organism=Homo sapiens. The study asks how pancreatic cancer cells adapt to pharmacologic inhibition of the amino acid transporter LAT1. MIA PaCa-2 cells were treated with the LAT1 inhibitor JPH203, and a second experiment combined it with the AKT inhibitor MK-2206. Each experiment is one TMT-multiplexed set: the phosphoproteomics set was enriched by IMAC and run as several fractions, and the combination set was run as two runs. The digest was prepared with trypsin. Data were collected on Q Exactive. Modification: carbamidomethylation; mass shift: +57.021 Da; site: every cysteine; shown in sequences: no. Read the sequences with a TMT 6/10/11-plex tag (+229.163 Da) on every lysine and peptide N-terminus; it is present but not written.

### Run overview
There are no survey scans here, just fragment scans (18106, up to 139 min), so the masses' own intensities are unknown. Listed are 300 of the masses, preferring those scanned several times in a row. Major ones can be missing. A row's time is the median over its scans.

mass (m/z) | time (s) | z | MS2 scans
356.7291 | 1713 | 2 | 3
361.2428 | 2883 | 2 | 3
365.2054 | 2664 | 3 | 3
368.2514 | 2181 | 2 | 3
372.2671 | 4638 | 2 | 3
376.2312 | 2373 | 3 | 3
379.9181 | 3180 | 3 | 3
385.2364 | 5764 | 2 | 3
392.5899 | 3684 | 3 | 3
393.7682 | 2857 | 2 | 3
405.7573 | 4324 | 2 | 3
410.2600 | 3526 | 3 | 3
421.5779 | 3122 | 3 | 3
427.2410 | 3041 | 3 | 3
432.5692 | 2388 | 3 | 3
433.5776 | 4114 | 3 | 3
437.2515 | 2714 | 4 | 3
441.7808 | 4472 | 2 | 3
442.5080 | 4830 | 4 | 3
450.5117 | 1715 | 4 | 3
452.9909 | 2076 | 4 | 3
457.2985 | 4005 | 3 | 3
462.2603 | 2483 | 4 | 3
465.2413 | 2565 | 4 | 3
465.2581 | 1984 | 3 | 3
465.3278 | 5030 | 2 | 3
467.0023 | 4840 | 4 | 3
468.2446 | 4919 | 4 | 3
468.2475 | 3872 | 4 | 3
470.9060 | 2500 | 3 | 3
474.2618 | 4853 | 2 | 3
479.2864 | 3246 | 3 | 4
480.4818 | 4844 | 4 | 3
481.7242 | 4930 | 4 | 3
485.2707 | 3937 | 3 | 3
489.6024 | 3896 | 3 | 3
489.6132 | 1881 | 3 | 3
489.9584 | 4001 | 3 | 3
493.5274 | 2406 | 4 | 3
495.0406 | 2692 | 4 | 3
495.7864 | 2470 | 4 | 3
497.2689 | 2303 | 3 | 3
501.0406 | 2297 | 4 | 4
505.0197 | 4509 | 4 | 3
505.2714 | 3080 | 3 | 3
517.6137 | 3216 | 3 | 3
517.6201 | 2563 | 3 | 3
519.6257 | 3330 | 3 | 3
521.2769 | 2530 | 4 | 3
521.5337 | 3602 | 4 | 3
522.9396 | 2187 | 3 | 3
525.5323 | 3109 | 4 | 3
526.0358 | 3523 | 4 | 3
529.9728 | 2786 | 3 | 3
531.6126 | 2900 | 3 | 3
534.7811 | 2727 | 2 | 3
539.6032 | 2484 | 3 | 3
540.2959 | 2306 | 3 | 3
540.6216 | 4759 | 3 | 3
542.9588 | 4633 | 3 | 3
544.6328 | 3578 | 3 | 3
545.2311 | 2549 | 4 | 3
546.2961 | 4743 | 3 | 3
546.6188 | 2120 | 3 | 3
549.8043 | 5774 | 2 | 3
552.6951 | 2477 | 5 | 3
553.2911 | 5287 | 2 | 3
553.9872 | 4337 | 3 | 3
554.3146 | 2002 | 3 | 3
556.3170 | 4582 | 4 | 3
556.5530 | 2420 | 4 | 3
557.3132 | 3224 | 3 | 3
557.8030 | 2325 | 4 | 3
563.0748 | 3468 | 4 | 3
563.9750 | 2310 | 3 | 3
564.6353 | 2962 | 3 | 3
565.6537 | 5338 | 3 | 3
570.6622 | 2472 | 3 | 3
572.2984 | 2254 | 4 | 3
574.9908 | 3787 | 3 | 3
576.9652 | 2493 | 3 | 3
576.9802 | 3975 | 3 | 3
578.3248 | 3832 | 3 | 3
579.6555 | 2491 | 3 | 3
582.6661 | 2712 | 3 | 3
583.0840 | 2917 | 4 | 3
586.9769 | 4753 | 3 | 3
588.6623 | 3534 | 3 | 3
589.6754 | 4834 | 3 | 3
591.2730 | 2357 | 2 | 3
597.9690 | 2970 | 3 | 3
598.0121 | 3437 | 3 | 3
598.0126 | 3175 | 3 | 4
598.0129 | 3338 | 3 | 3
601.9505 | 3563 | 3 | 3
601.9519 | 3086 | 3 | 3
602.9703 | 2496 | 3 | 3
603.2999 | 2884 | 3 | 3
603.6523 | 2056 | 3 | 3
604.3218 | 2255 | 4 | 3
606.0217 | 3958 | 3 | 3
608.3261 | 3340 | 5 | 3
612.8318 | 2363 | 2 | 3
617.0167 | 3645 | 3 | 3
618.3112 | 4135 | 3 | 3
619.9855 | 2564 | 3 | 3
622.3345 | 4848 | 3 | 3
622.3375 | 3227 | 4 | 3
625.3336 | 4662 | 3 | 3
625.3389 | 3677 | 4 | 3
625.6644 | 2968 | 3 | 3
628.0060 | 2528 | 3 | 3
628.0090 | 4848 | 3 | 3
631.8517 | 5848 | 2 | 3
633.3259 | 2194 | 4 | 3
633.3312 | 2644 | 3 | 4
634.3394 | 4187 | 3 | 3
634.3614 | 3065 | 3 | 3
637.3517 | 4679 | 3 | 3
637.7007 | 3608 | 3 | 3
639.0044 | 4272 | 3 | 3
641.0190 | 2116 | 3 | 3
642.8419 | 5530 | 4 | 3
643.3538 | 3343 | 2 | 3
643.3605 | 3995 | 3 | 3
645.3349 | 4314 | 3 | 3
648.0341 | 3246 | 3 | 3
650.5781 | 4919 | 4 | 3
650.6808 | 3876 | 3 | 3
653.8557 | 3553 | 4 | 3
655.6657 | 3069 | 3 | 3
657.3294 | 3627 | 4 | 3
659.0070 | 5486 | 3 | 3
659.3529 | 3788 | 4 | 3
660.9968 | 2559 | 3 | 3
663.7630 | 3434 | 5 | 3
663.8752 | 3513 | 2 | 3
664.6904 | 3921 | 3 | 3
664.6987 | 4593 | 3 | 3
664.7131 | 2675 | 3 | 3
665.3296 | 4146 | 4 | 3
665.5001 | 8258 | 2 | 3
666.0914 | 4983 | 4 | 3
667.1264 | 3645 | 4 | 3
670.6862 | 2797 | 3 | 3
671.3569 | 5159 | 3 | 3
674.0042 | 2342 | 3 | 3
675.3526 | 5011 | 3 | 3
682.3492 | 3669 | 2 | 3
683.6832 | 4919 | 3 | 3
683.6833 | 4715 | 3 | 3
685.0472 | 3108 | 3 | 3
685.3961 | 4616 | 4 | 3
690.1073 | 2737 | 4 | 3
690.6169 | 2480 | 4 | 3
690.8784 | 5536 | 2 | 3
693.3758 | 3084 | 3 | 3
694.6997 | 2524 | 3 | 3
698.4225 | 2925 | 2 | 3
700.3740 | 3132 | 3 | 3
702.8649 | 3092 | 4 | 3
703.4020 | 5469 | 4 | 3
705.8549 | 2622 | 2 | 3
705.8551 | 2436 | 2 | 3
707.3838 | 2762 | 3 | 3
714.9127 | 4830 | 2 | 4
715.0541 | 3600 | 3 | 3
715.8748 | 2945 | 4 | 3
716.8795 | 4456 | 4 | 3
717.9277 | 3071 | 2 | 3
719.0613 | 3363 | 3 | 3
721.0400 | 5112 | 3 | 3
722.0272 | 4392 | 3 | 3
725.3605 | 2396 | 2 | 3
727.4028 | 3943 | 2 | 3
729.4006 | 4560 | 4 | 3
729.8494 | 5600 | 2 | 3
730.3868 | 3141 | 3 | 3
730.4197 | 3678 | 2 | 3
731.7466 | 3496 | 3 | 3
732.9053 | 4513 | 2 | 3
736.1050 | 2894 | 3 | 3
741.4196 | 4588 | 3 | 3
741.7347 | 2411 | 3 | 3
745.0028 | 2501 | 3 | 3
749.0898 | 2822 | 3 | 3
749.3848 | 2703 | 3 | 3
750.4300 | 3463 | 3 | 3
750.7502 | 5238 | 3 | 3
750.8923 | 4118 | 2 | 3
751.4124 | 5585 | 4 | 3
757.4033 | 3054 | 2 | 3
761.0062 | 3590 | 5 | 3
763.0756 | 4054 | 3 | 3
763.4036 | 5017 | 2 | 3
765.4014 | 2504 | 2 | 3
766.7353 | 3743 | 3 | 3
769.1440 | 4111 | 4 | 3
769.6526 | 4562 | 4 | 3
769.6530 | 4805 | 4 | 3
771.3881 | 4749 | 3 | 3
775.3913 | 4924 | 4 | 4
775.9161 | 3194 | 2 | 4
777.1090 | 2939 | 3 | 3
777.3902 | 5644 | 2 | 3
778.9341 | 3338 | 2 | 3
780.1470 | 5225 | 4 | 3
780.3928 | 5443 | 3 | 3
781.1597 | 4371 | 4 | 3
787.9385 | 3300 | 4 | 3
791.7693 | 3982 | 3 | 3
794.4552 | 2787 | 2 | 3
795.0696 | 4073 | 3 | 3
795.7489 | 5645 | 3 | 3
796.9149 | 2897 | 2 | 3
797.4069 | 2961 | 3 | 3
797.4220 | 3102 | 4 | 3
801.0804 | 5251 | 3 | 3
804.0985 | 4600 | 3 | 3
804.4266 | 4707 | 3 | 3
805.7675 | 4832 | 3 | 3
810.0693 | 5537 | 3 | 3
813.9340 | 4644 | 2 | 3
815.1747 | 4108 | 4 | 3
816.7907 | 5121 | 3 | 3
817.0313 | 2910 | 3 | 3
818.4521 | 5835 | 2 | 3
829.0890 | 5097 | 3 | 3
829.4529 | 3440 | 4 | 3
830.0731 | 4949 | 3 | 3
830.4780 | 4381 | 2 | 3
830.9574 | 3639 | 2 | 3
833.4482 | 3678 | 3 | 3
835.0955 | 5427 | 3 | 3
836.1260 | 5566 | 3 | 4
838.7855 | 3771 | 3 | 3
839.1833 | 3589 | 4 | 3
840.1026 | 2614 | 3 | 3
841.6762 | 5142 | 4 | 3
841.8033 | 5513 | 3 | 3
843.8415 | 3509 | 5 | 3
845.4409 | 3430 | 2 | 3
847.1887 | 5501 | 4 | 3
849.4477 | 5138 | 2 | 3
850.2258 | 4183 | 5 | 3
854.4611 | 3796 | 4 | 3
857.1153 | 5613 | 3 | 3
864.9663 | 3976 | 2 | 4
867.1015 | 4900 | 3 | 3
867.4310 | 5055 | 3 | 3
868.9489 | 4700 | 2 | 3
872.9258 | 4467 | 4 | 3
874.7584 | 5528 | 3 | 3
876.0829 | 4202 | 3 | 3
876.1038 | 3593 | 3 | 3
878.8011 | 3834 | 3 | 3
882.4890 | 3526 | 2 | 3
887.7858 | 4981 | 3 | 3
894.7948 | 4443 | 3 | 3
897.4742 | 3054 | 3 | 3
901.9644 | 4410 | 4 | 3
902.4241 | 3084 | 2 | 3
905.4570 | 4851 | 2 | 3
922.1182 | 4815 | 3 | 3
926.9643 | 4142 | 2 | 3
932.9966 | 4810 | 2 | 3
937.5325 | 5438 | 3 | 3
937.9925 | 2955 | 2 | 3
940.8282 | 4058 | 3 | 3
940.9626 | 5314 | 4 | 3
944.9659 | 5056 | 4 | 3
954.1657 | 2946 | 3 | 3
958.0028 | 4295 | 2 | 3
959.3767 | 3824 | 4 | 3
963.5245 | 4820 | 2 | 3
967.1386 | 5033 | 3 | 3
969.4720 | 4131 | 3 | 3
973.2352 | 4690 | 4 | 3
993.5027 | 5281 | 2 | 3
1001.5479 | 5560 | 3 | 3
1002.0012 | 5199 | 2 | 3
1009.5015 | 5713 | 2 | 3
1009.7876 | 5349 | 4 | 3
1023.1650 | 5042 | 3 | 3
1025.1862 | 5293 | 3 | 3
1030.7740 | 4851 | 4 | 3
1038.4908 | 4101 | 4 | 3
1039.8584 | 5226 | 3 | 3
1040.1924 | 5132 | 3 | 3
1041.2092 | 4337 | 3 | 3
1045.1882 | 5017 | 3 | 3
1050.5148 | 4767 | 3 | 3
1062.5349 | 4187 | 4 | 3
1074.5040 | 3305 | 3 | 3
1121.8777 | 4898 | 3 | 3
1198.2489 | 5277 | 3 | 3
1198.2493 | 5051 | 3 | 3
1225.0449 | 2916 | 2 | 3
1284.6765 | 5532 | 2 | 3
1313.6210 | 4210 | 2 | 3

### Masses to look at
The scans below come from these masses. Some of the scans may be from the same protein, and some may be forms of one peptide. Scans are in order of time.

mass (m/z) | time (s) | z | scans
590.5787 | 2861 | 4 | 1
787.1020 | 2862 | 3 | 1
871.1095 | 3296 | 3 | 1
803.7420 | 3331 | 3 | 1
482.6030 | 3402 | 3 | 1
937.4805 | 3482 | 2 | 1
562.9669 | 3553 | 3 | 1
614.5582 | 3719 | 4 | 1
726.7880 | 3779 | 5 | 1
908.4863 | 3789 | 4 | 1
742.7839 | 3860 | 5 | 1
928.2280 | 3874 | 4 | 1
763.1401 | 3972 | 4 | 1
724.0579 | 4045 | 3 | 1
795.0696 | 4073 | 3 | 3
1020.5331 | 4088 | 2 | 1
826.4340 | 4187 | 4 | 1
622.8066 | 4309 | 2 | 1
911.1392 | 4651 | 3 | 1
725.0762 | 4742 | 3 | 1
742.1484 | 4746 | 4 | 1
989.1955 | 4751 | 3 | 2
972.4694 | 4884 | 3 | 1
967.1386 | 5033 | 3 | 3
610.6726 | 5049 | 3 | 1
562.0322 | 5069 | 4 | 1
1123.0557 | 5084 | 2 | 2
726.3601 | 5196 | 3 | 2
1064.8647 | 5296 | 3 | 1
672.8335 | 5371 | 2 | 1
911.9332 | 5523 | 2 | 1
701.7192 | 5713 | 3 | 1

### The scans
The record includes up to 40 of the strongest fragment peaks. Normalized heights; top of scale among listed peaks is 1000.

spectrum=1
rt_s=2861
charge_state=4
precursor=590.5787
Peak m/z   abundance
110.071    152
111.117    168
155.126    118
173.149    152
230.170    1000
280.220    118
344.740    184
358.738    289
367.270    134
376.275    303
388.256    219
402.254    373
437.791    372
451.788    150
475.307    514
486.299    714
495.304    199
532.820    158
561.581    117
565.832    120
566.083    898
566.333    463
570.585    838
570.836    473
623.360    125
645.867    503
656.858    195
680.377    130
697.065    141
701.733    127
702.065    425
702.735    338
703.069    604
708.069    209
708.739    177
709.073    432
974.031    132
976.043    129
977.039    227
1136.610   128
Interpreted peaks:
y1+ 376.275
y2++ 367.270
y4++ 475.307
y5++ 532.820
y7++ 645.867
b2++ 358.738
b3++ 402.254
b4++ 451.788
y8-H3PO4++ 680.377
b5-H3PO4++ 486.299
b8-H3PO4++ 656.858
parent-H3PO4++++ 566.083
whole tag 230.170
parent-H3PO4++++ isotope 566.333
Candidate peptides:
- KESVS(ph)PEDSEKK	confident, 99%

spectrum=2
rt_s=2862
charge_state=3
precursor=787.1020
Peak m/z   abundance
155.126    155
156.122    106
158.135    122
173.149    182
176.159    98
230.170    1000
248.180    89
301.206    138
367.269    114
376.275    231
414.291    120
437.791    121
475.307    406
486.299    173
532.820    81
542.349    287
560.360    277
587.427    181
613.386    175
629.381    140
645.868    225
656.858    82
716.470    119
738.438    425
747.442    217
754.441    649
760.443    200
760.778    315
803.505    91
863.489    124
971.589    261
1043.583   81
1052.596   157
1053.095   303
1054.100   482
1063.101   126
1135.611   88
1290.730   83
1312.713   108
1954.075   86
Same neutral mass as scan 1, in a different charge state and at about the same time. The peaks in common include scan 1's y1+, y2++, y4++, y5++ and y7++.
Interpreted peaks:
y1+ 376.275
y2++ 367.269
y4++ 475.307
y5++ 532.820
y7+ 1290.730
y7++ 645.868
b1+ 587.427
b2+ 716.470
b3+ 803.505
b5-H3PO4+ 971.589
b5-H3PO4++ 486.299
b8-H3PO4+ 1312.713
b8-H3PO4++ 656.858
parent-H3PO4+++ 754.441
whole tag 230.170
Candidate peptides:
- KESVS(ph)PEDSEKK	confident, 98%

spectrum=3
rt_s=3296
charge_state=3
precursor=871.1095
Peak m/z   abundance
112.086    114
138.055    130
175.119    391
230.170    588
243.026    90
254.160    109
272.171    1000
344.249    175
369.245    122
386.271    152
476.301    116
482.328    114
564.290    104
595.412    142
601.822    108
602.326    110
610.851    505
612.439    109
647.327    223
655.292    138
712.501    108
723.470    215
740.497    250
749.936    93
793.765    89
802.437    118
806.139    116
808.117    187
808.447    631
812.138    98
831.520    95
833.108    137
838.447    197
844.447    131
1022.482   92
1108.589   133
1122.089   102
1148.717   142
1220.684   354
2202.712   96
Interpreted peaks:
y1+ 175.119
y2+ 272.171
b1+ 386.271
b3+ 612.439
b4+ 740.497
b7++ 476.301
b10+ 1220.684
b10++ 610.851
y2-H2O+ 254.160
y6-H3PO4+ 655.292
y13-H3PO4++ 647.327
b2-NH3+ 482.328
b3-NH3+ 595.412
b4-NH3+ 723.470
a4+ 712.501
parent-H3PO4+++ 838.447
Imm-R-NH3 112.086
whole tag 230.170
Candidate peptides:
- RLLQPGGGPDVGTGAPRPGCS(ph)PR	probable, 90%

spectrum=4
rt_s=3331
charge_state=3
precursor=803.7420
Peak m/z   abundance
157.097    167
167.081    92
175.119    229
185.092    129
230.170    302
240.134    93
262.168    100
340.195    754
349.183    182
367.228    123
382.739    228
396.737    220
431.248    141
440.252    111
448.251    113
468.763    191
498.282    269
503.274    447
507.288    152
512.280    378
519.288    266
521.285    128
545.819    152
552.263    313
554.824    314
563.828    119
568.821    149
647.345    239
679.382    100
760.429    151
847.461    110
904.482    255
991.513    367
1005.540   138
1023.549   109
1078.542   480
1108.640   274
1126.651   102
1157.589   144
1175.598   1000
Interpreted peaks:
y1+ 175.119
y3+ 349.183
y4+ 448.251
y5+ 519.288
y6+ 647.345
y7+ 760.429
y8+ 847.461
y9+ 904.482
y10+ 991.513
y11+ 1078.542
y12+ 1175.598
b1+ 367.228
b2++ 262.168
y12-H2O+ 1157.589
b4-H3PO4+ 679.382
b4-H3PO4++ 340.195
b5-H3PO4++ 396.737
b6-H3PO4++ 440.252
b7-H3PO4++ 468.763
b8-H3PO4+ 1023.549
b8-H3PO4++ 512.280
b8-H2O++ 552.263
b9-H3PO4++ 568.821
int. PS-CO 157.097
int. PS-H2O 167.081
int. PS 185.092
whole tag 230.170
Candidate peptides:
- HRSS(ph)ISGSLPSSGSLQAVSSR	likely, 80%
- HRS(ph)SISGSLPSSGSLQAVSSR	unlikely, 15%
The site of the modification is ambiguous.

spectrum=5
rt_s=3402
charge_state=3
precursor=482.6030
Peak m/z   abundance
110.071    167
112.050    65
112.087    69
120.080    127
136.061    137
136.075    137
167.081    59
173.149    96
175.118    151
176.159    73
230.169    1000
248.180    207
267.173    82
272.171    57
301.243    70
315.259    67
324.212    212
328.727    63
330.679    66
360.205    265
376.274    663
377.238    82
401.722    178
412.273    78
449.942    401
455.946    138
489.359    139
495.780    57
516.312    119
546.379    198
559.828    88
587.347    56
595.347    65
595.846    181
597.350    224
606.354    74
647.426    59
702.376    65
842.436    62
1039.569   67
Interpreted peaks:
y1+ 376.274
y2+ 489.359
y3+ 546.379
b1+ 377.238
b2++ 267.173
b4++ 360.205
b2-NH3+ 516.312
b3-NH3+ 587.347
b4-NH3+ 702.376
b5-H3PO4++ 401.722
parent-H3PO4+++ 449.942
Imm-R-NH3 112.087
Imm-F 120.080
whole tag 230.169
Candidate peptides:
- FRADT(ph)GLK	confident, 98%

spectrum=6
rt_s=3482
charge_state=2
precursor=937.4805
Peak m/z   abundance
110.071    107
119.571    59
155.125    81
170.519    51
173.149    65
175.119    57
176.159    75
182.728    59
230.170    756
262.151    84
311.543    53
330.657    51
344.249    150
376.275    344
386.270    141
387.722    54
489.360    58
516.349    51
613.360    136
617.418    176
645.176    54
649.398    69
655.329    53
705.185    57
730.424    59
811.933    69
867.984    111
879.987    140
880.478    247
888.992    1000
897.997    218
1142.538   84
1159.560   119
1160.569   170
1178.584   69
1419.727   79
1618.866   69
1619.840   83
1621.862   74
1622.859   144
Interpreted peaks:
y1+ 376.275
y2+ 489.360
y3+ 617.418
b1+ 386.270
b8+ 1142.538
b4-H3PO4+ 613.360
b9-H3PO4+ 1159.560
a3+ 516.349
whole tag 230.170
b9-H3PO4+ isotope 1160.569
Candidate peptides:
- RSAS(ph)WGSTDQLK	possible, 50%
- RS(ph)ASWGSTDQLK	unlikely, 20%
- RSASWGS(ph)TDQLK	unlikely, 15%
- RSASWGST(ph)DQLK	unlikely, 15%
The site of the modification is ambiguous.

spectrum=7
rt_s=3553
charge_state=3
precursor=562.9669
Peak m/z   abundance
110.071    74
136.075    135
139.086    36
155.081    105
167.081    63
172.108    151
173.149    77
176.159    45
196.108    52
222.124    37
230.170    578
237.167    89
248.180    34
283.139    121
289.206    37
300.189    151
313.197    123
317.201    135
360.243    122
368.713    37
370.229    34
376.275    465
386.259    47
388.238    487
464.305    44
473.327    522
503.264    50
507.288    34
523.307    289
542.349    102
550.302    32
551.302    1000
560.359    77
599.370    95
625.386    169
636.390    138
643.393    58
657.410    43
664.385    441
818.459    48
Interpreted peaks:
y1+ 376.275
y2+ 473.327
y2++ 237.167
y3+ 560.359
b1+ 317.201
b2+ 388.238
b3+ 551.302
b4+ 664.385
b6+ 818.459
y3-H2O+ 542.349
y4-H3PO4+ 643.393
b2-H2O+ 370.229
a1+ 289.206
a2+ 360.243
a3+ 523.307
a4+ 636.390
int. PG 155.081
int. PGQ 283.139
Imm-Y 136.075
whole tag 230.170
Candidate peptides:
- SAYLPGQT(ph)SPK	likely, 80%
- SAYLPGQTS(ph)PK	unlikely, 20%
The site of the modification is ambiguous.

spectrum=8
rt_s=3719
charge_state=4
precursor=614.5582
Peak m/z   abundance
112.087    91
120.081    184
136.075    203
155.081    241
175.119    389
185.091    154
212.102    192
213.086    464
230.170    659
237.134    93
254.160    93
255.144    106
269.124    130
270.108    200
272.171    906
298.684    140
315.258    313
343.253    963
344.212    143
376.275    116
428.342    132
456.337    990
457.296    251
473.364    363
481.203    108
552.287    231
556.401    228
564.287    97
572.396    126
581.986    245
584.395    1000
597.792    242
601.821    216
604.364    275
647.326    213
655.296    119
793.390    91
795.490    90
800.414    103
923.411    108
Against scan 3, the neutral mass is about 156.10 Da lighter. Shared peaks include scan 3's y1+ and y2+. Shifted by that mass: that scan's b3+ to 456.337 (b2+ here), b4+ to 584.395 (b3+ here).
Interpreted peaks:
y1+ 175.119
y2+ 272.171
b1+ 343.253
b2+ 456.337
b3+ 584.395
b6+ 795.490
y2-H2O+ 254.160
y2-NH3+ 255.144
y6-H3PO4+ 655.296
y12-H3PO4++ 597.792
y13-H3PO4++ 647.326
a1+ 315.258
a2+ 428.342
a3+ 556.401
int. PG 155.081
int. PD-CO 185.091
int. PGG 212.102
int. PD 213.086
int. PGGG 269.124
int. GPD 270.108
int. PGGGPD 481.203
Imm-R-NH3 112.087
whole tag 230.170
Candidate peptides:
- LLQPGGGPDVGTGAPRPGCS(ph)PR	probable, 90%

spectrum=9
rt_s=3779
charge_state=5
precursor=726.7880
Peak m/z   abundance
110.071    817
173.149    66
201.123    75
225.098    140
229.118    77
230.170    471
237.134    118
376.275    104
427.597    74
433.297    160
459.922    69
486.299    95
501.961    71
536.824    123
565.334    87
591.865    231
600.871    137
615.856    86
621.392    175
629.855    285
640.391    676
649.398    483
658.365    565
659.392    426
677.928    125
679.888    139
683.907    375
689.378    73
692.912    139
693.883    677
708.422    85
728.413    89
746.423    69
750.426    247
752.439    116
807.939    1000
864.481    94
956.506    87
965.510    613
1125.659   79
Interpreted peaks:
y1+ 376.275
y2+ 433.297
y4+ 659.392
y5+ 746.423
y7++ 600.871
y8++ 649.398
b5++ 486.299
b6++ 536.824
b7++ 565.334
b8++ 629.855
b9++ 658.365
b10++ 693.883
b11++ 750.426
b12++ 807.939
b13++ 864.481
b15++ 965.510
y5-H2O+ 728.413
y7-H2O++ 591.865
y8-H2O++ 640.391
y9-H3PO4++ 683.907
y10-H3PO4++ 752.439
b15-H2O++ 956.506
int. LS 201.123
int. LD 229.118
int. VH 237.134
Imm-H 110.071
whole tag 230.170
Candidate peptides:
- EKGPTTGEGALDLSDVHS(ph)PPKSPEGK	possible, 55%
- EKGPTTGEGALDLSDVHSPPKS(ph)PEGK	possible, 40%
The site of the modification is ambiguous.

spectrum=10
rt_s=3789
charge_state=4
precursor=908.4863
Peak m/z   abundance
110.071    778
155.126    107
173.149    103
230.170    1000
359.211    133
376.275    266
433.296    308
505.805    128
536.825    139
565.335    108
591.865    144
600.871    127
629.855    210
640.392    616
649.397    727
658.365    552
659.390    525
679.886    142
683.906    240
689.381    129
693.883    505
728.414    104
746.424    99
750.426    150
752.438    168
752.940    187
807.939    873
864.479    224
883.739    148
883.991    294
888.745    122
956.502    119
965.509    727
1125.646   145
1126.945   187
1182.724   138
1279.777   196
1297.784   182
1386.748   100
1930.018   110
Interpreted peaks:
y1+ 376.275
y2+ 433.296
y4+ 659.390
y8++ 689.381
b1+ 359.211
b6++ 536.825
b7++ 565.335
b8++ 629.855
b9++ 658.365
b10+ 1386.748
b10++ 693.883
b11++ 750.426
b12++ 807.939
b13++ 864.479
b15+ 1930.018
b15++ 965.509
y5-H3PO4+ 728.414
y7-H3PO4+ 1182.724
y7-H3PO4++ 591.865
y8-H3PO4+ 1279.777
y8-H3PO4++ 640.392
y9-H3PO4++ 683.906
y10-H3PO4++ 752.438
b15-H2O++ 956.502
parent-H3PO4++++ 883.739
Imm-H 110.071
whole tag 230.170
y10-H3PO4++ isotope 752.940
parent-H3PO4++++ isotope 883.991
Candidate peptides:
- EKGPTTGEGALDLSDVHSPPKS(ph)PEGK as its M+1 isotope	likely, 65%
- EKGPTTGEGALDLSDVHS(ph)PPKSPEGK as its M+1 isotope	unlikely, 30%
The site of the modification is ambiguous.

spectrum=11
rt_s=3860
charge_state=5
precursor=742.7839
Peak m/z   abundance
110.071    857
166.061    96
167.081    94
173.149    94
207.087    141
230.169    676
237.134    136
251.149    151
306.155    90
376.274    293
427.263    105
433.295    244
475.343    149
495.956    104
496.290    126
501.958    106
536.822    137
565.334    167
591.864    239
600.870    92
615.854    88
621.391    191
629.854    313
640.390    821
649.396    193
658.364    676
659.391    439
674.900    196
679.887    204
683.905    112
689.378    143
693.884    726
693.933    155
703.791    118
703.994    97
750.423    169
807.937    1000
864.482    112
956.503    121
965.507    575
Interpreted peaks:
y1+ 376.274
y2+ 433.295
y4+ 659.391
y8++ 689.378
b6++ 536.822
b7++ 565.334
b8++ 629.854
b9++ 658.364
b10++ 693.884
b11++ 750.423
b12++ 807.937
b13++ 864.482
y7-H3PO4++ 591.864
y8-H3PO4++ 640.390
y9-H3PO4++ 683.905
b4-NH3++ 427.263
b15-H3PO4++ 956.503
int. VH 237.134
Imm-H 110.071
whole tag 230.169
Candidate peptides:
- EKGPTTGEGALDLS(ph)DVHSPPKS(ph)PEGK	possible, 55%
- EKGPTTGEGALDLSDVHS(ph)PPKS(ph)PEGK	possible, 45%
The site of the modification is ambiguous.

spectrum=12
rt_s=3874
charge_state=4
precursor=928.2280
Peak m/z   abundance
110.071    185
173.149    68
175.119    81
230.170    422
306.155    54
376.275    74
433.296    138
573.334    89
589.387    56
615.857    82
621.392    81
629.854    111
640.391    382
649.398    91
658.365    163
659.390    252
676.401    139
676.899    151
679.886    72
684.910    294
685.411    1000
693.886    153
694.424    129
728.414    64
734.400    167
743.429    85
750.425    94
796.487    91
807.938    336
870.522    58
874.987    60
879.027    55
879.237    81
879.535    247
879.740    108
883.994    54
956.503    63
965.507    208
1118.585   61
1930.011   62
Interpreted peaks:
y1+ 376.275
y2+ 433.296
y4+ 659.390
b8++ 629.854
b9++ 658.365
b10++ 693.886
b11++ 750.425
b12++ 807.938
b15+ 1930.011
b15++ 965.507
y5-H3PO4+ 728.414
y8-H3PO4++ 640.391
b15-H2O++ 956.503
Imm-H 110.071
whole tag 230.170
Candidate peptides:
- EKGPTTGEGALDLSDVHS(ph)PPKS(ph)PEGK	probable, 85%

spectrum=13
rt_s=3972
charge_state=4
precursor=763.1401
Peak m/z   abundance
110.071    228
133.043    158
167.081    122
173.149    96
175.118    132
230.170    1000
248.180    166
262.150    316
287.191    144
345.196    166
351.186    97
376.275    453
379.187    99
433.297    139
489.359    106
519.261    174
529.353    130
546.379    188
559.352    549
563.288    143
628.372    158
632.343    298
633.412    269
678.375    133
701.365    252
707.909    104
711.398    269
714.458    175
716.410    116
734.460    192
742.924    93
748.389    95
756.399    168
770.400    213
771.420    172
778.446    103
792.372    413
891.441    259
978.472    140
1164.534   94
Interpreted peaks:
y1+ 376.275
y2+ 433.297
y6++ 559.352
b1+ 345.196
b3+ 519.261
b4+ 632.343
b5+ 792.372
b6+ 891.441
b7+ 978.472
b9+ 1164.534
y10-H3PO4++ 716.410
y10-H2O++ 756.399
Imm-C(cam) 133.043
whole tag 230.170
Candidate peptides:
- DSSLCVSGETLAAGTSS(ph)PKTEGK	likely, 65%
- DSSLCVSGETLAAGT(ph)SSPKTEGK	unlikely, 15%
- DSSLCVSGETLAAGTS(ph)SPKTEGK	unlikely, 15%
The site of the modification is ambiguous.

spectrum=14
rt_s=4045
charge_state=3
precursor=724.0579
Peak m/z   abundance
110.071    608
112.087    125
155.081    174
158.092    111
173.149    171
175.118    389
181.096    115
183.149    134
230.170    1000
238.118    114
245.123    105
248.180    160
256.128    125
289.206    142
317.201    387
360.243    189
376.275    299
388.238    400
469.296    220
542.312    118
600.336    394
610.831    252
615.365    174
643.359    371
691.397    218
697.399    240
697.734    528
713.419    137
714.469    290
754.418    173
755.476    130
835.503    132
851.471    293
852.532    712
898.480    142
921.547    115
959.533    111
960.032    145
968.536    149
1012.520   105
Interpreted peaks:
y1+ 175.118
y7+ 755.476
y8+ 852.532
b1+ 317.201
b2+ 388.238
b4+ 542.312
b5+ 643.359
b8+ 898.480
y1-NH3+ 158.092
y2-NH3+ 245.123
y8-NH3+ 835.503
y9-H3PO4+ 921.547
b11-H3PO4++ 610.831
a1+ 289.206
a2+ 360.243
a5+ 615.365
parent-H3PO4+++ 691.397
int. PGT-H2O 238.118
int. PGT 256.128
Imm-R-NH3 112.087
whole tag 230.170
Candidate peptides:
- SAPGTPGTPRS(ph)PPLGLISR	confident, 98%

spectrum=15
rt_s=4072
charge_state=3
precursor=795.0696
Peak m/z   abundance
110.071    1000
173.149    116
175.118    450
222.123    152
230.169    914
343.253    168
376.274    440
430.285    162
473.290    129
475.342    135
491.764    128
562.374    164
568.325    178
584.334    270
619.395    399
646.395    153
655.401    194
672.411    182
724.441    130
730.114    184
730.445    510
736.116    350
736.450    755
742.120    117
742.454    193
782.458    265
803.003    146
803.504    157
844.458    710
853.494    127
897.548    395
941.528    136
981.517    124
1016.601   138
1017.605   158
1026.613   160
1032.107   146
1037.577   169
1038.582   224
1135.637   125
Interpreted peaks:
y1+ 376.274
y2+ 475.342
y3+ 562.374
y4+ 619.395
y5+ 782.458
y6+ 853.494
y8+ 1037.577
b1+ 343.253
b2+ 430.285
b4+ 672.411
b6+ 844.458
b7+ 981.517
Imm-H 110.071
whole tag 230.169
Candidate peptides:
- LSLEGDHST(ph)PPSAYGSVK	likely, 75%
- LSLEGDHS(ph)TPPSAYGSVK	unlikely, 25%
The site of the modification is ambiguous.

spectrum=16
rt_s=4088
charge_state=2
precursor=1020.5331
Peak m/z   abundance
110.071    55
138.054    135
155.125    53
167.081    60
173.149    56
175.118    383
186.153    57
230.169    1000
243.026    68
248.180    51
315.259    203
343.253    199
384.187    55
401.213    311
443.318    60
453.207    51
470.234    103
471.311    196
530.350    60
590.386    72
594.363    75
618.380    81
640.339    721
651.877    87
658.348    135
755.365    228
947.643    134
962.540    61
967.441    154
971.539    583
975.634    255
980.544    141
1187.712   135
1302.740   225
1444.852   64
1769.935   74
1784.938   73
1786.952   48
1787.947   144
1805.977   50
Interpreted peaks:
y1+ 175.118
y3+ 401.213
b1+ 343.253
b2+ 471.311
b3+ 618.380
b4+ 975.634
b6+ 1187.712
b6++ 594.363
b7+ 1302.740
b7++ 651.877
y3-NH3+ 384.187
y4-H3PO4+ 470.234
y6-H3PO4+ 640.339
y7-H3PO4+ 755.365
y9-H3PO4+ 967.441
a1+ 315.259
a2+ 443.318
a3+ 590.386
a4+ 947.643
parent-H3PO4++ 971.539
whole tag 230.169
Candidate peptides:
- IQFKPDDGIS(ph)PER	confident, 99%

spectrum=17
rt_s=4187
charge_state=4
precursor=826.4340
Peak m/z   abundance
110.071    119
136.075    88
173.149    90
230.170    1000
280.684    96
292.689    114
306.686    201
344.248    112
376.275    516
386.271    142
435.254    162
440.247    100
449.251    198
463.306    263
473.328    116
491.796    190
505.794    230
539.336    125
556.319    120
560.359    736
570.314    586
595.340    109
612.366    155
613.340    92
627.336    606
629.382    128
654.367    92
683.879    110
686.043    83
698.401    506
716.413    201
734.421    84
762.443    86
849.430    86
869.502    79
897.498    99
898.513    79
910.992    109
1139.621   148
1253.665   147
Interpreted peaks:
y1+ 376.275
y2+ 463.306
y3+ 560.359
y3++ 280.684
b1+ 386.271
b3+ 612.366
b3++ 306.686
b6+ 897.498
b6++ 449.251
b7++ 505.794
b8+ 1139.621
b8++ 570.314
b9+ 1253.665
b9++ 627.336
b10++ 683.879
b13++ 849.430
y4-H3PO4+ 629.382
y5-H3PO4+ 716.413
b3-NH3+ 595.340
b6-H2O++ 440.247
a6+ 869.502
Imm-Y 136.075
whole tag 230.170
Candidate peptides:
- RPEPSTLENITDDKYATVSS(ph)PSK	probable, 85%
- RPEPSTLENITDDKYAT(ph)VSSPSK	unlikely, 5%
The site of the modification is ambiguous.

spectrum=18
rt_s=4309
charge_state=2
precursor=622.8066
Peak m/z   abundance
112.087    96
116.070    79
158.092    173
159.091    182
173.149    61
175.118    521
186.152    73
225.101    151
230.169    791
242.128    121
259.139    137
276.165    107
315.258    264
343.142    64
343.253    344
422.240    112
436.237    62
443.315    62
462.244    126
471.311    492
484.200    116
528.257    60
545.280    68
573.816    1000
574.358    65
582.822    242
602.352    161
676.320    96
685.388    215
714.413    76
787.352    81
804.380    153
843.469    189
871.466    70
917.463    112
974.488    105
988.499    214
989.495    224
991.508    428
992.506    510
Interpreted peaks:
y1+ 175.118
y2+ 276.165
y3+ 462.244
b1+ 343.253
b2+ 471.311
b3+ 602.352
y1-NH3+ 158.092
y2-NH3+ 259.139
y4-H3PO4+ 545.280
y5-H3PO4+ 676.320
y6-H3PO4+ 804.380
b4-H3PO4+ 685.388
b5-H3PO4+ 871.466
a1+ 315.258
a2+ 443.315
a3+ 574.358
parent-H3PO4++ 573.816
Imm-R-NH3 112.087
Imm-W 159.091
whole tag 230.169
Candidate peptides:
- IQMT(ph)WTR	confident, 99%

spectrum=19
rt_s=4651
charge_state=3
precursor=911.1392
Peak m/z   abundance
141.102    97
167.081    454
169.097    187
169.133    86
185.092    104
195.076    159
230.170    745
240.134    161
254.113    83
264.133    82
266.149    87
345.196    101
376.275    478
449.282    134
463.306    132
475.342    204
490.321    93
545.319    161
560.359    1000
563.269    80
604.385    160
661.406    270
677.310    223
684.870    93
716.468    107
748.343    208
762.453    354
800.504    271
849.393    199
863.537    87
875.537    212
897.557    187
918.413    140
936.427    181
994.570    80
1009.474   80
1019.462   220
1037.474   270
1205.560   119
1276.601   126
Interpreted peaks:
y1+ 376.275
y2+ 475.342
y3+ 604.385
y5+ 800.504
y6+ 897.557
y6++ 449.282
b2+ 716.468
b3+ 863.537
b5++ 545.319
whole tag 230.170
Candidate peptides:
- EKFPEFCSS(ph)PSPPVEVK	possible, 45%
- EKFPEFCSSPS(ph)PPVEVK	unlikely, 35%
- EKFPEFCS(ph)SPSPPVEVK	unlikely, 15%
The site of the modification is ambiguous.

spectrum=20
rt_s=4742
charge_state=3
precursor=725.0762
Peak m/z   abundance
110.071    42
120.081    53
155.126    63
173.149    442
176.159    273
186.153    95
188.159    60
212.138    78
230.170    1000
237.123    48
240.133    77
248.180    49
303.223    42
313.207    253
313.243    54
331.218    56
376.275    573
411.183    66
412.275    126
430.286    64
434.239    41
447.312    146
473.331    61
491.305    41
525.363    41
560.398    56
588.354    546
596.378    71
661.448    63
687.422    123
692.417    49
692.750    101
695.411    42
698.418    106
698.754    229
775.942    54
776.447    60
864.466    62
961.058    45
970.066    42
Interpreted peaks:
y1+ 376.275
y2+ 491.305
y3+ 588.354
y4+ 687.422
y6++ 596.378
y9++ 775.942
b1+ 411.183
b2-H3PO4+ 412.275
b3-H3PO4+ 525.363
parent-H3PO4+++ 692.417
Imm-F 120.081
whole tag 230.170
parent-H3PO4+++ isotope 692.750
y9++ isotope 776.447
Candidate peptides:
- T(ph)VITEEFKVPDK	probable, 90%
- TVIT(ph)EEFKVPDK	unlikely, 5%
The site of the modification is ambiguous.

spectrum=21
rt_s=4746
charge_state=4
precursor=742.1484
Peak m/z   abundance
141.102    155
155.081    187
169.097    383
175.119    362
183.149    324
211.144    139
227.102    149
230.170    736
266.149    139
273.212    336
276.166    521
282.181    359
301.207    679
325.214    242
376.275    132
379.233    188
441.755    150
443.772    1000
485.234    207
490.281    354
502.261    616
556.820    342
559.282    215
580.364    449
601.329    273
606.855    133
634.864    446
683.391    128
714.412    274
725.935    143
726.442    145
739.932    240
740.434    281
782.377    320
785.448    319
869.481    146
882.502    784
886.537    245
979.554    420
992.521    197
Interpreted peaks:
y1+ 175.119
y5+ 559.282
b4+ 886.537
b4++ 443.772
b6++ 556.820
b8++ 634.864
b9++ 683.391
b10++ 739.932
y8-H3PO4+ 782.377
y10-H3PO4+ 992.521
whole tag 230.170
b10++ isotope 740.434
Candidate peptides:
- SKPDPEVGPLLGVQPLPGS(ph)PTADR	probable, 90%
Probably mixed in: APLS(ph)PSLNSRPSPISATPPALVPETR [z=4] - y2+ 276.166, y4+ 502.261, y5+ 601.329, y6+ 714.412, y7+ 785.448, y8+ 882.502, y9+ 979.554

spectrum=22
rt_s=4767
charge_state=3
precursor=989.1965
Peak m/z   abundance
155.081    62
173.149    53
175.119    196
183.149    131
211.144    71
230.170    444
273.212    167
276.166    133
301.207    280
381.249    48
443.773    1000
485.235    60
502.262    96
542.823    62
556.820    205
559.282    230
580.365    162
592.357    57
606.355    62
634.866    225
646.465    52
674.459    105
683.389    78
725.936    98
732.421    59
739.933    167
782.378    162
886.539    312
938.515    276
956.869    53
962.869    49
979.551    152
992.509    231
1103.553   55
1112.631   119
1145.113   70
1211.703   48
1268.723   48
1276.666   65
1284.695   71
The same neutral mass as scan 21, at another charge and at about the same time. Shared peaks include scan 21's b4+, b4++, b6++, b8++, b9++, b10++, y1+ and y5+.
Interpreted peaks:
y1+ 175.119
y5+ 559.282
b2+ 674.459
b4+ 886.539
b4++ 443.773
b6+ 1112.631
b6++ 556.820
b7+ 1211.703
b7++ 606.355
b8+ 1268.723
b8++ 634.866
b9++ 683.389
b10++ 739.933
y8-H3PO4+ 782.378
y10-H3PO4+ 992.509
y13-H3PO4+ 1276.666
a2+ 646.465
int. GP 155.081
int. PL-CO 183.149
int. PL 211.144
int. GPLL 381.249
whole tag 230.170
Candidate peptides:
- SKPDPEVGPLLGVQPLPGS(ph)PTADR	confident, 98%

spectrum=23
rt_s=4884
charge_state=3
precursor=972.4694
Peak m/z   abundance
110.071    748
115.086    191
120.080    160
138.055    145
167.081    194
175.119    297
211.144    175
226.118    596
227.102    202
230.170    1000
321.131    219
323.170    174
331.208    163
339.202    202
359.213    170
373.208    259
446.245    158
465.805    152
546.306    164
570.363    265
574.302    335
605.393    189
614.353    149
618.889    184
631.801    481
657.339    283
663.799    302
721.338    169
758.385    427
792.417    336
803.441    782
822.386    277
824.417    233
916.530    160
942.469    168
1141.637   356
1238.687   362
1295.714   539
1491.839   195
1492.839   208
Interpreted peaks:
y1+ 175.119
y7+ 803.441
y8+ 916.530
y10+ 1141.637
y11+ 1238.687
y12+ 1295.714
y14+ 1491.839
b1+ 359.213
b2+ 446.245
b3+ 574.302
b4+ 721.338
b5+ 822.386
b4-CH4SO+ 657.339
b5-CH4SO+ 758.385
b7-CH4SO+ 942.469
b11-H3PO4++ 663.799
a3+ 546.306
int. LP 211.144
int. PQ 226.118
int. PPQ 323.170
int. PQL 339.202
Imm-H 110.071
whole tag 230.170
y14+ isotope 1492.839
Candidate peptides:
- ESQM(ox)TPSHGGS(ph)PVGPPQLPIMSSLR	possible, 60%
- ESQM(ox)TPS(ph)HGGSPVGPPQLPIMSSLR	unlikely, 35%
The site of the modification is ambiguous.

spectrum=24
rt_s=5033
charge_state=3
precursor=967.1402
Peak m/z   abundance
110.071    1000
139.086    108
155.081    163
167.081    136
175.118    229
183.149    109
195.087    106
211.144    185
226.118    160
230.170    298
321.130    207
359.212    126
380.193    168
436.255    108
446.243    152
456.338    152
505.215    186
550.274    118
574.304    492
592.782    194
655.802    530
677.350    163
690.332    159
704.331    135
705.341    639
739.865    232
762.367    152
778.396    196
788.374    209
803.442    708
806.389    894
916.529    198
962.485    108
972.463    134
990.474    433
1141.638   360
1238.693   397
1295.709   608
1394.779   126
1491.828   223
Interpreted peaks:
y1+ 175.118
y7+ 803.442
y8+ 916.529
y10+ 1141.638
y11+ 1238.693
y12+ 1295.709
y13+ 1394.779
y14+ 1491.828
b1+ 359.212
b2+ 446.243
b3+ 574.304
b4+ 705.341
b5+ 806.389
b7+ 990.474
b9++ 592.782
b5-H2O+ 788.374
b7-H2O+ 972.463
b11-H3PO4++ 655.802
b12-H3PO4++ 704.331
a4+ 677.350
a5+ 778.396
a7+ 962.485
int. GP 155.081
int. LP-CO 183.149
int. HG 195.087
int. LP 211.144
int. PQ 226.118
int. GPPQ 380.193
int. PPQL 436.255
Imm-H 110.071
whole tag 230.170
Candidate peptides:
- ESQMTPSHGGS(ph)PVGPPQLPIMSSLR	confident, 99%

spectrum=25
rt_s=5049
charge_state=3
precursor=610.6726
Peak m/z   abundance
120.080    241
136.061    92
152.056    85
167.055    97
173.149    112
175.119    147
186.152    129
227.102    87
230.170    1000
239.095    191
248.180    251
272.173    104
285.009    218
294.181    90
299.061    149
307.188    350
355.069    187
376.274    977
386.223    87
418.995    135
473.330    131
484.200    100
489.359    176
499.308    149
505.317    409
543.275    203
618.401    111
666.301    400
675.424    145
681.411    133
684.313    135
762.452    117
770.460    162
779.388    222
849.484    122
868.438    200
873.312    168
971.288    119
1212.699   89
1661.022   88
Interpreted peaks:
y1+ 376.274
y2+ 505.317
y3+ 618.401
y4+ 675.424
y5+ 762.452
y6+ 849.484
b2+ 484.200
b4+ 684.313
b6+ 868.438
b2-H3PO4+ 386.223
b3-H3PO4+ 499.308
b4-H2O+ 666.301
b5-H2O+ 779.388
b6-H3PO4+ 770.460
whole tag 230.170
Candidate peptides:
- SS(ph)LSIALSSGLEK	likely, 70%
- S(ph)SLSIALSSGLEK	unlikely, 30%
The site of the modification is ambiguous.

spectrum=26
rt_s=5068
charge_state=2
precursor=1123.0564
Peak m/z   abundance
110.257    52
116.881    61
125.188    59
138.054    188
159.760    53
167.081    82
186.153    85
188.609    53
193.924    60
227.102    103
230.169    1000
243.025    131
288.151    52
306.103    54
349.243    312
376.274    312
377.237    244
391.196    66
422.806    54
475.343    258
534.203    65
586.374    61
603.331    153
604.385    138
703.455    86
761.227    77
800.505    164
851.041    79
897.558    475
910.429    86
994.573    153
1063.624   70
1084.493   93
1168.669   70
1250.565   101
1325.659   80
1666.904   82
Interpreted peaks:
y1+ 376.274
y2+ 475.343
y3+ 604.385
y4+ 703.455
y5+ 800.505
y6+ 897.558
b1+ 377.237
b3+ 603.331
b5+ 910.429
b7+ 1084.493
y3-H2O+ 586.374
y8-H3PO4+ 1063.624
b9-H3PO4+ 1250.565
a1+ 349.243
int. PE 227.102
int. PEFC 534.203
whole tag 230.169
Candidate peptides:
- FPEFCSSPS(ph)PPVEVK	probable, 95%

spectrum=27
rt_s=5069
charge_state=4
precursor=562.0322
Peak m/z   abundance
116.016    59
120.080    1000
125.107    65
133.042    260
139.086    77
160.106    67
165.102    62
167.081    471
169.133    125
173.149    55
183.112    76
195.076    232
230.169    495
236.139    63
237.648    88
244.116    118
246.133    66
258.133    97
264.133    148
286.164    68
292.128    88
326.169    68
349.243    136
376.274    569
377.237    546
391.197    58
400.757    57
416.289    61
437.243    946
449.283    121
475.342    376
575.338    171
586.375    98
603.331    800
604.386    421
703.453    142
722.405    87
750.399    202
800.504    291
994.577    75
Same neutral mass as scan 26, at another charge and at about the same time. A modification may sit on another residue here, which would move the fragments between the two sites. Shared peaks include that scan's b1+, b3+, y1+, y2+, y3+, y4+ and y5+.
Interpreted peaks:
y1+ 376.274
y2+ 475.342
y3+ 604.386
y4+ 703.453
y5+ 800.504
y5++ 400.757
y6++ 449.283
b1+ 377.237
b3+ 603.331
b4+ 750.399
y3-H2O+ 586.375
a1+ 349.243
a3+ 575.338
a4+ 722.405
int. PVE 326.169
Imm-F 120.080
Imm-C(cam) 133.042
whole tag 230.169
Candidate peptides:
- FPEFCSS(ph)PSPPVEVK	possible, 55%
- FPEFCSSPS(ph)PPVEVK	unlikely, 30%
- FPEFCS(ph)SPSPPVEVK	unlikely, 15%
The site of the modification is ambiguous.

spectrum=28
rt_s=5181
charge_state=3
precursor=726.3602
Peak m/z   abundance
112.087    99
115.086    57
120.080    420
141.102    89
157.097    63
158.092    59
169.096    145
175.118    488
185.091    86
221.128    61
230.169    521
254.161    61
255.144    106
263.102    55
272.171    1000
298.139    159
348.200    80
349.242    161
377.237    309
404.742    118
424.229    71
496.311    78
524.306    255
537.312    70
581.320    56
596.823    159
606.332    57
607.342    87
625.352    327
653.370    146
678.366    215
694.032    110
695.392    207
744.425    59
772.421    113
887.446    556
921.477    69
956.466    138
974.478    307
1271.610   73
Interpreted peaks:
y1+ 175.118
y2+ 272.171
b1+ 377.237
b2+ 524.306
b3+ 625.352
b4+ 772.421
b5+ 887.446
b6+ 974.478
b9+ 1271.610
y1-NH3+ 158.092
y2-H2O+ 254.161
y2-NH3+ 255.144
y6-H3PO4+ 695.392
y6-H3PO4++ 348.200
y7-H3PO4++ 404.742
y11-H3PO4++ 596.823
b3-H2O+ 607.342
b6-H2O+ 956.466
a1+ 349.242
a2+ 496.311
a4+ 744.425
int. PA-CO 141.102
int. SP-CO 157.097
int. PA 169.096
int. SP 185.091
int. FD 263.102
int. PAE 298.139
Imm-R-NH3 112.087
Imm-F 120.080
whole tag 230.169
Candidate peptides:
- FFTFDSPAELPSRT(ph)PR	likely, 80%
- FFTFDSPAELPS(ph)RTPR	unlikely, 15%
The site of the modification is ambiguous.

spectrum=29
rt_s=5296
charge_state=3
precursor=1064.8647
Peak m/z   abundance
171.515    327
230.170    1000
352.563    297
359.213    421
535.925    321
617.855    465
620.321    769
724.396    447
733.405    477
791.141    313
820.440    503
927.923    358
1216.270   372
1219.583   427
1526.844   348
Interpreted peaks:
y6++ 617.855
b1+ 359.213
b4+ 620.321
b5+ 733.405
b6+ 820.440
whole tag 230.170
Candidate peptides:
- EGFGLSENPFASLS(ph)PDEQKDEK as its M+1 isotope	unlikely, 35%
- EGFGLSENPFAS(ph)LSPDEQKDEK as its M+1 isotope	unlikely, 20%
The site of the modification is ambiguous.

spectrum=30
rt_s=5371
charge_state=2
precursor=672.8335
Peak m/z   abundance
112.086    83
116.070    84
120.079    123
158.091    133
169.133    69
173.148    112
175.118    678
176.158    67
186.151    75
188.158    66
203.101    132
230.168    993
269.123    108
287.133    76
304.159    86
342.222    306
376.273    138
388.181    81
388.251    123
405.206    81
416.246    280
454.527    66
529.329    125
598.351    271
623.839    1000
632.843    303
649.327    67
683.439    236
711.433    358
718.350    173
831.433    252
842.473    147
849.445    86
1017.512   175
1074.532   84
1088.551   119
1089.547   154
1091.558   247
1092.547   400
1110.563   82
Interpreted peaks:
y1+ 175.118
y2+ 304.159
y3+ 405.206
y5+ 649.327
b1+ 416.246
b2+ 529.329
y1-NH3+ 158.091
y2-NH3+ 287.133
y3-NH3+ 388.181
y6-H3PO4+ 718.350
y7-H3PO4+ 831.433
b3-H3PO4+ 598.351
b4-H3PO4+ 711.433
b5-H3PO4+ 842.473
a1+ 388.251
parent-H3PO4++ 623.839
Imm-R-NH3 112.086
whole tag 230.168
Candidate peptides:
- WIS(ph)IMTER	confident, 99%

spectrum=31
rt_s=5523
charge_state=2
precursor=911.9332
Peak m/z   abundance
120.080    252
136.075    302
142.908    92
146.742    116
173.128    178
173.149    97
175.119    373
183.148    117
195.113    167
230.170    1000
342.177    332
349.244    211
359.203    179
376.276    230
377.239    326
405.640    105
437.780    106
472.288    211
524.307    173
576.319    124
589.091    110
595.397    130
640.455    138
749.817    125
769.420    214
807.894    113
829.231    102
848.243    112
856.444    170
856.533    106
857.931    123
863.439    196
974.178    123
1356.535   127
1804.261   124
Interpreted peaks:
y1+ 175.119
y3+ 359.203
y4+ 472.288
y7+ 769.420
y8+ 856.444
b1+ 377.239
b2+ 524.307
y3-NH3+ 342.177
a1+ 349.244
Imm-F 120.080
whole tag 230.170
Candidate peptides:
- FFT(ph)FDSPAELPSR	likely, 75%
- FFTFDS(ph)PAELPSR	unlikely, 25%
The site of the modification is ambiguous.

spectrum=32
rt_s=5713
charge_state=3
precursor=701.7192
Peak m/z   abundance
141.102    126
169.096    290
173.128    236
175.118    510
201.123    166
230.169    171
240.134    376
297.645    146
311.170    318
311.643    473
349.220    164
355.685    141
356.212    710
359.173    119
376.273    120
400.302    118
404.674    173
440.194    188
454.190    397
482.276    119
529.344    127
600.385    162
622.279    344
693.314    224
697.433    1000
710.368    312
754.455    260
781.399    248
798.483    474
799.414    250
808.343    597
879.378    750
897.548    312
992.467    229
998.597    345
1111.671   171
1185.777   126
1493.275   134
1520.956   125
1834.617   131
Interpreted peaks:
y1+ 175.118
y5+ 529.344
y6+ 600.385
y7+ 697.433
y7++ 349.220
y8+ 798.483
y9+ 897.548
y10+ 998.597
y11+ 1111.671
b2+ 454.190
b4+ 622.279
b5+ 693.314
b6+ 808.343
b7+ 879.378
b8+ 992.467
b2-H3PO4+ 356.212
b6-H3PO4+ 710.368
b7-H3PO4+ 781.399
int. PA-CO 141.102
int. PA 169.096
int. TV-CO 173.128
int. TV 201.123
int. PAA 240.134
int. PAAA 311.170
whole tag 230.169
Candidate peptides:
- GS(ph)PAADAILTVTPAAAVLR	confident, 99%

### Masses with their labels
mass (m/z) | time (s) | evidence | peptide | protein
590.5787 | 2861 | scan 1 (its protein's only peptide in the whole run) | KESVS(ph)PEDSEKK | RFC1 (rests on one peptide)
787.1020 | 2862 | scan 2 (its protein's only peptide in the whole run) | KESVS(ph)PEDSEKK | RFC1 (rests on one peptide)
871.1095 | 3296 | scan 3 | RLLQPGGGPDVGTGAPRPGCS(ph)PR | TOR4A
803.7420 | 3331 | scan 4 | HRSS(ph)ISGSLPSSGSLQAVSSR (site uncertain) | RAB11FIP5
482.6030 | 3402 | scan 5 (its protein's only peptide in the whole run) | FRADT(ph)GLK | CDC42BPB (rests on one peptide)
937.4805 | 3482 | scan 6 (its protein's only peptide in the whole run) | RSAS(ph)WGSTDQLK (site uncertain) | FAM117B (rests on one peptide)
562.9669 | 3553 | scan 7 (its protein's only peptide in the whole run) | SAYLPGQT(ph)SPK (site uncertain) | BTBD7 (rests on one peptide)
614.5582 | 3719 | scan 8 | LLQPGGGPDVGTGAPRPGCS(ph)PR | TOR4A
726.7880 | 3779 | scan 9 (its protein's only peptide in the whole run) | EKGPTTGEGALDLSDVHS(ph)PPKSPEGK (site uncertain) | CEP43 (rests on one peptide)
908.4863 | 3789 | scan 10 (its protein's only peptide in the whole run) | EKGPTTGEGALDLSDVHSPPKS(ph)PEGK as its M+1 isotope (site uncertain) | CEP43 (rests on one peptide)
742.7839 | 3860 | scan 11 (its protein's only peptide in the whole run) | EKGPTTGEGALDLS(ph)DVHSPPKS(ph)PEGK (site uncertain) | CEP43 (rests on one peptide)
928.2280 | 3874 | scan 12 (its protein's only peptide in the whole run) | EKGPTTGEGALDLSDVHS(ph)PPKS(ph)PEGK | CEP43 (rests on one peptide)
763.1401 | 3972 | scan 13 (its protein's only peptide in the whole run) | DSSLCVSGETLAAGTSS(ph)PKTEGK (site uncertain) | TMF1 (rests on one peptide)
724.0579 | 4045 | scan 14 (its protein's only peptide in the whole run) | SAPGTPGTPRS(ph)PPLGLISR | MAP3K11 (rests on one peptide)
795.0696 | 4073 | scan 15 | LSLEGDHST(ph)PPSAYGSVK (site uncertain) | ANXA2 (or a close relative)
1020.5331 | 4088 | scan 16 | IQFKPDDGIS(ph)PER | FUBP3
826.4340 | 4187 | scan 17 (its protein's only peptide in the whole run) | RPEPSTLENITDDKYATVSS(ph)PSK (site uncertain) | OTUD4 (rests on one peptide)
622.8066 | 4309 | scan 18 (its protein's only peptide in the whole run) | IQMT(ph)WTR | SLC12A4 (rests on one peptide)
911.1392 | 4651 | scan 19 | EKFPEFCSS(ph)PSPPVEVK (site uncertain) | INTS3
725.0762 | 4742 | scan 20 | T(ph)VITEEFKVPDK (site uncertain) | FUBP3
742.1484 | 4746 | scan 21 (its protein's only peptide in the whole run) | SKPDPEVGPLLGVQPLPGS(ph)PTADR | ZBTB3 (rests on one peptide)
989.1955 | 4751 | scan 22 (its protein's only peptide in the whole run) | SKPDPEVGPLLGVQPLPGS(ph)PTADR | ZBTB3 (rests on one peptide)
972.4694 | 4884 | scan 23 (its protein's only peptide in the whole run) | ESQM(ox)TPSHGGS(ph)PVGPPQLPIMSSLR (site uncertain) | BRPF1 (rests on one peptide)
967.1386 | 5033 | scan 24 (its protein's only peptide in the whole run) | ESQMTPSHGGS(ph)PVGPPQLPIMSSLR | BRPF1 (rests on one peptide)
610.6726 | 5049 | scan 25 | SS(ph)LSIALSSGLEK (site uncertain) | RAB11FIP5
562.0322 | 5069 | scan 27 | FPEFCSS(ph)PSPPVEVK (site uncertain) | INTS3
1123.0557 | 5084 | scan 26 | FPEFCSSPS(ph)PPVEVK | INTS3
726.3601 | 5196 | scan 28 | FFTFDSPAELPSRT(ph)PR (site uncertain) | TOR4A
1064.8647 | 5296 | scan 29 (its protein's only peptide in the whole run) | EGFGLSENPFASLS(ph)PDEQKDEK as its M+1 isotope (only a guess) | NUP42, if the peptide is right (rests on one peptide)
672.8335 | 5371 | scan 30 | WIS(ph)IMTER | ANXA2 (or a close relative)
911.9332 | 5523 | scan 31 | FFT(ph)FDSPAELPSR (site uncertain) | TOR4A
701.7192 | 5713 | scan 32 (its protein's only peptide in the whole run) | GS(ph)PAADAILTVTPAAAVLR | ELFN1 (rests on one peptide)

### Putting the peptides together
- Scans 3, 8, 28 and 31: 4 peptides of Torsin-4A (TOR4A, Q9NXH8). These scans cover residues 43-65 and 76-91 of its 423 residues.
- Scans 4 and 25: 2 peptides of Rab11 family-interacting protein 5 (RAB11FIP5, Q9BXF6). These scans cover residues 354-374 and 546-558 of its 653 residues.
- Scans 15 and 30: 2 peptides of Annexin A2 (ANXA2, P07355). These scans cover residues 11-28 and 213-220 of its 339 residues. Each could also come from a close relative.
- Scans 16 and 20: 2 peptides of Far upstream element-binding protein 3 (FUBP3, Q96I24). These scans cover residues 76-87 and 287-299 of its 572 residues.
- Scans 19, 26 and 27: 2 peptides of Integrator complex subunit 3 (INTS3, Q68E01). These scans cover residues 492-508 of its 1043 residues.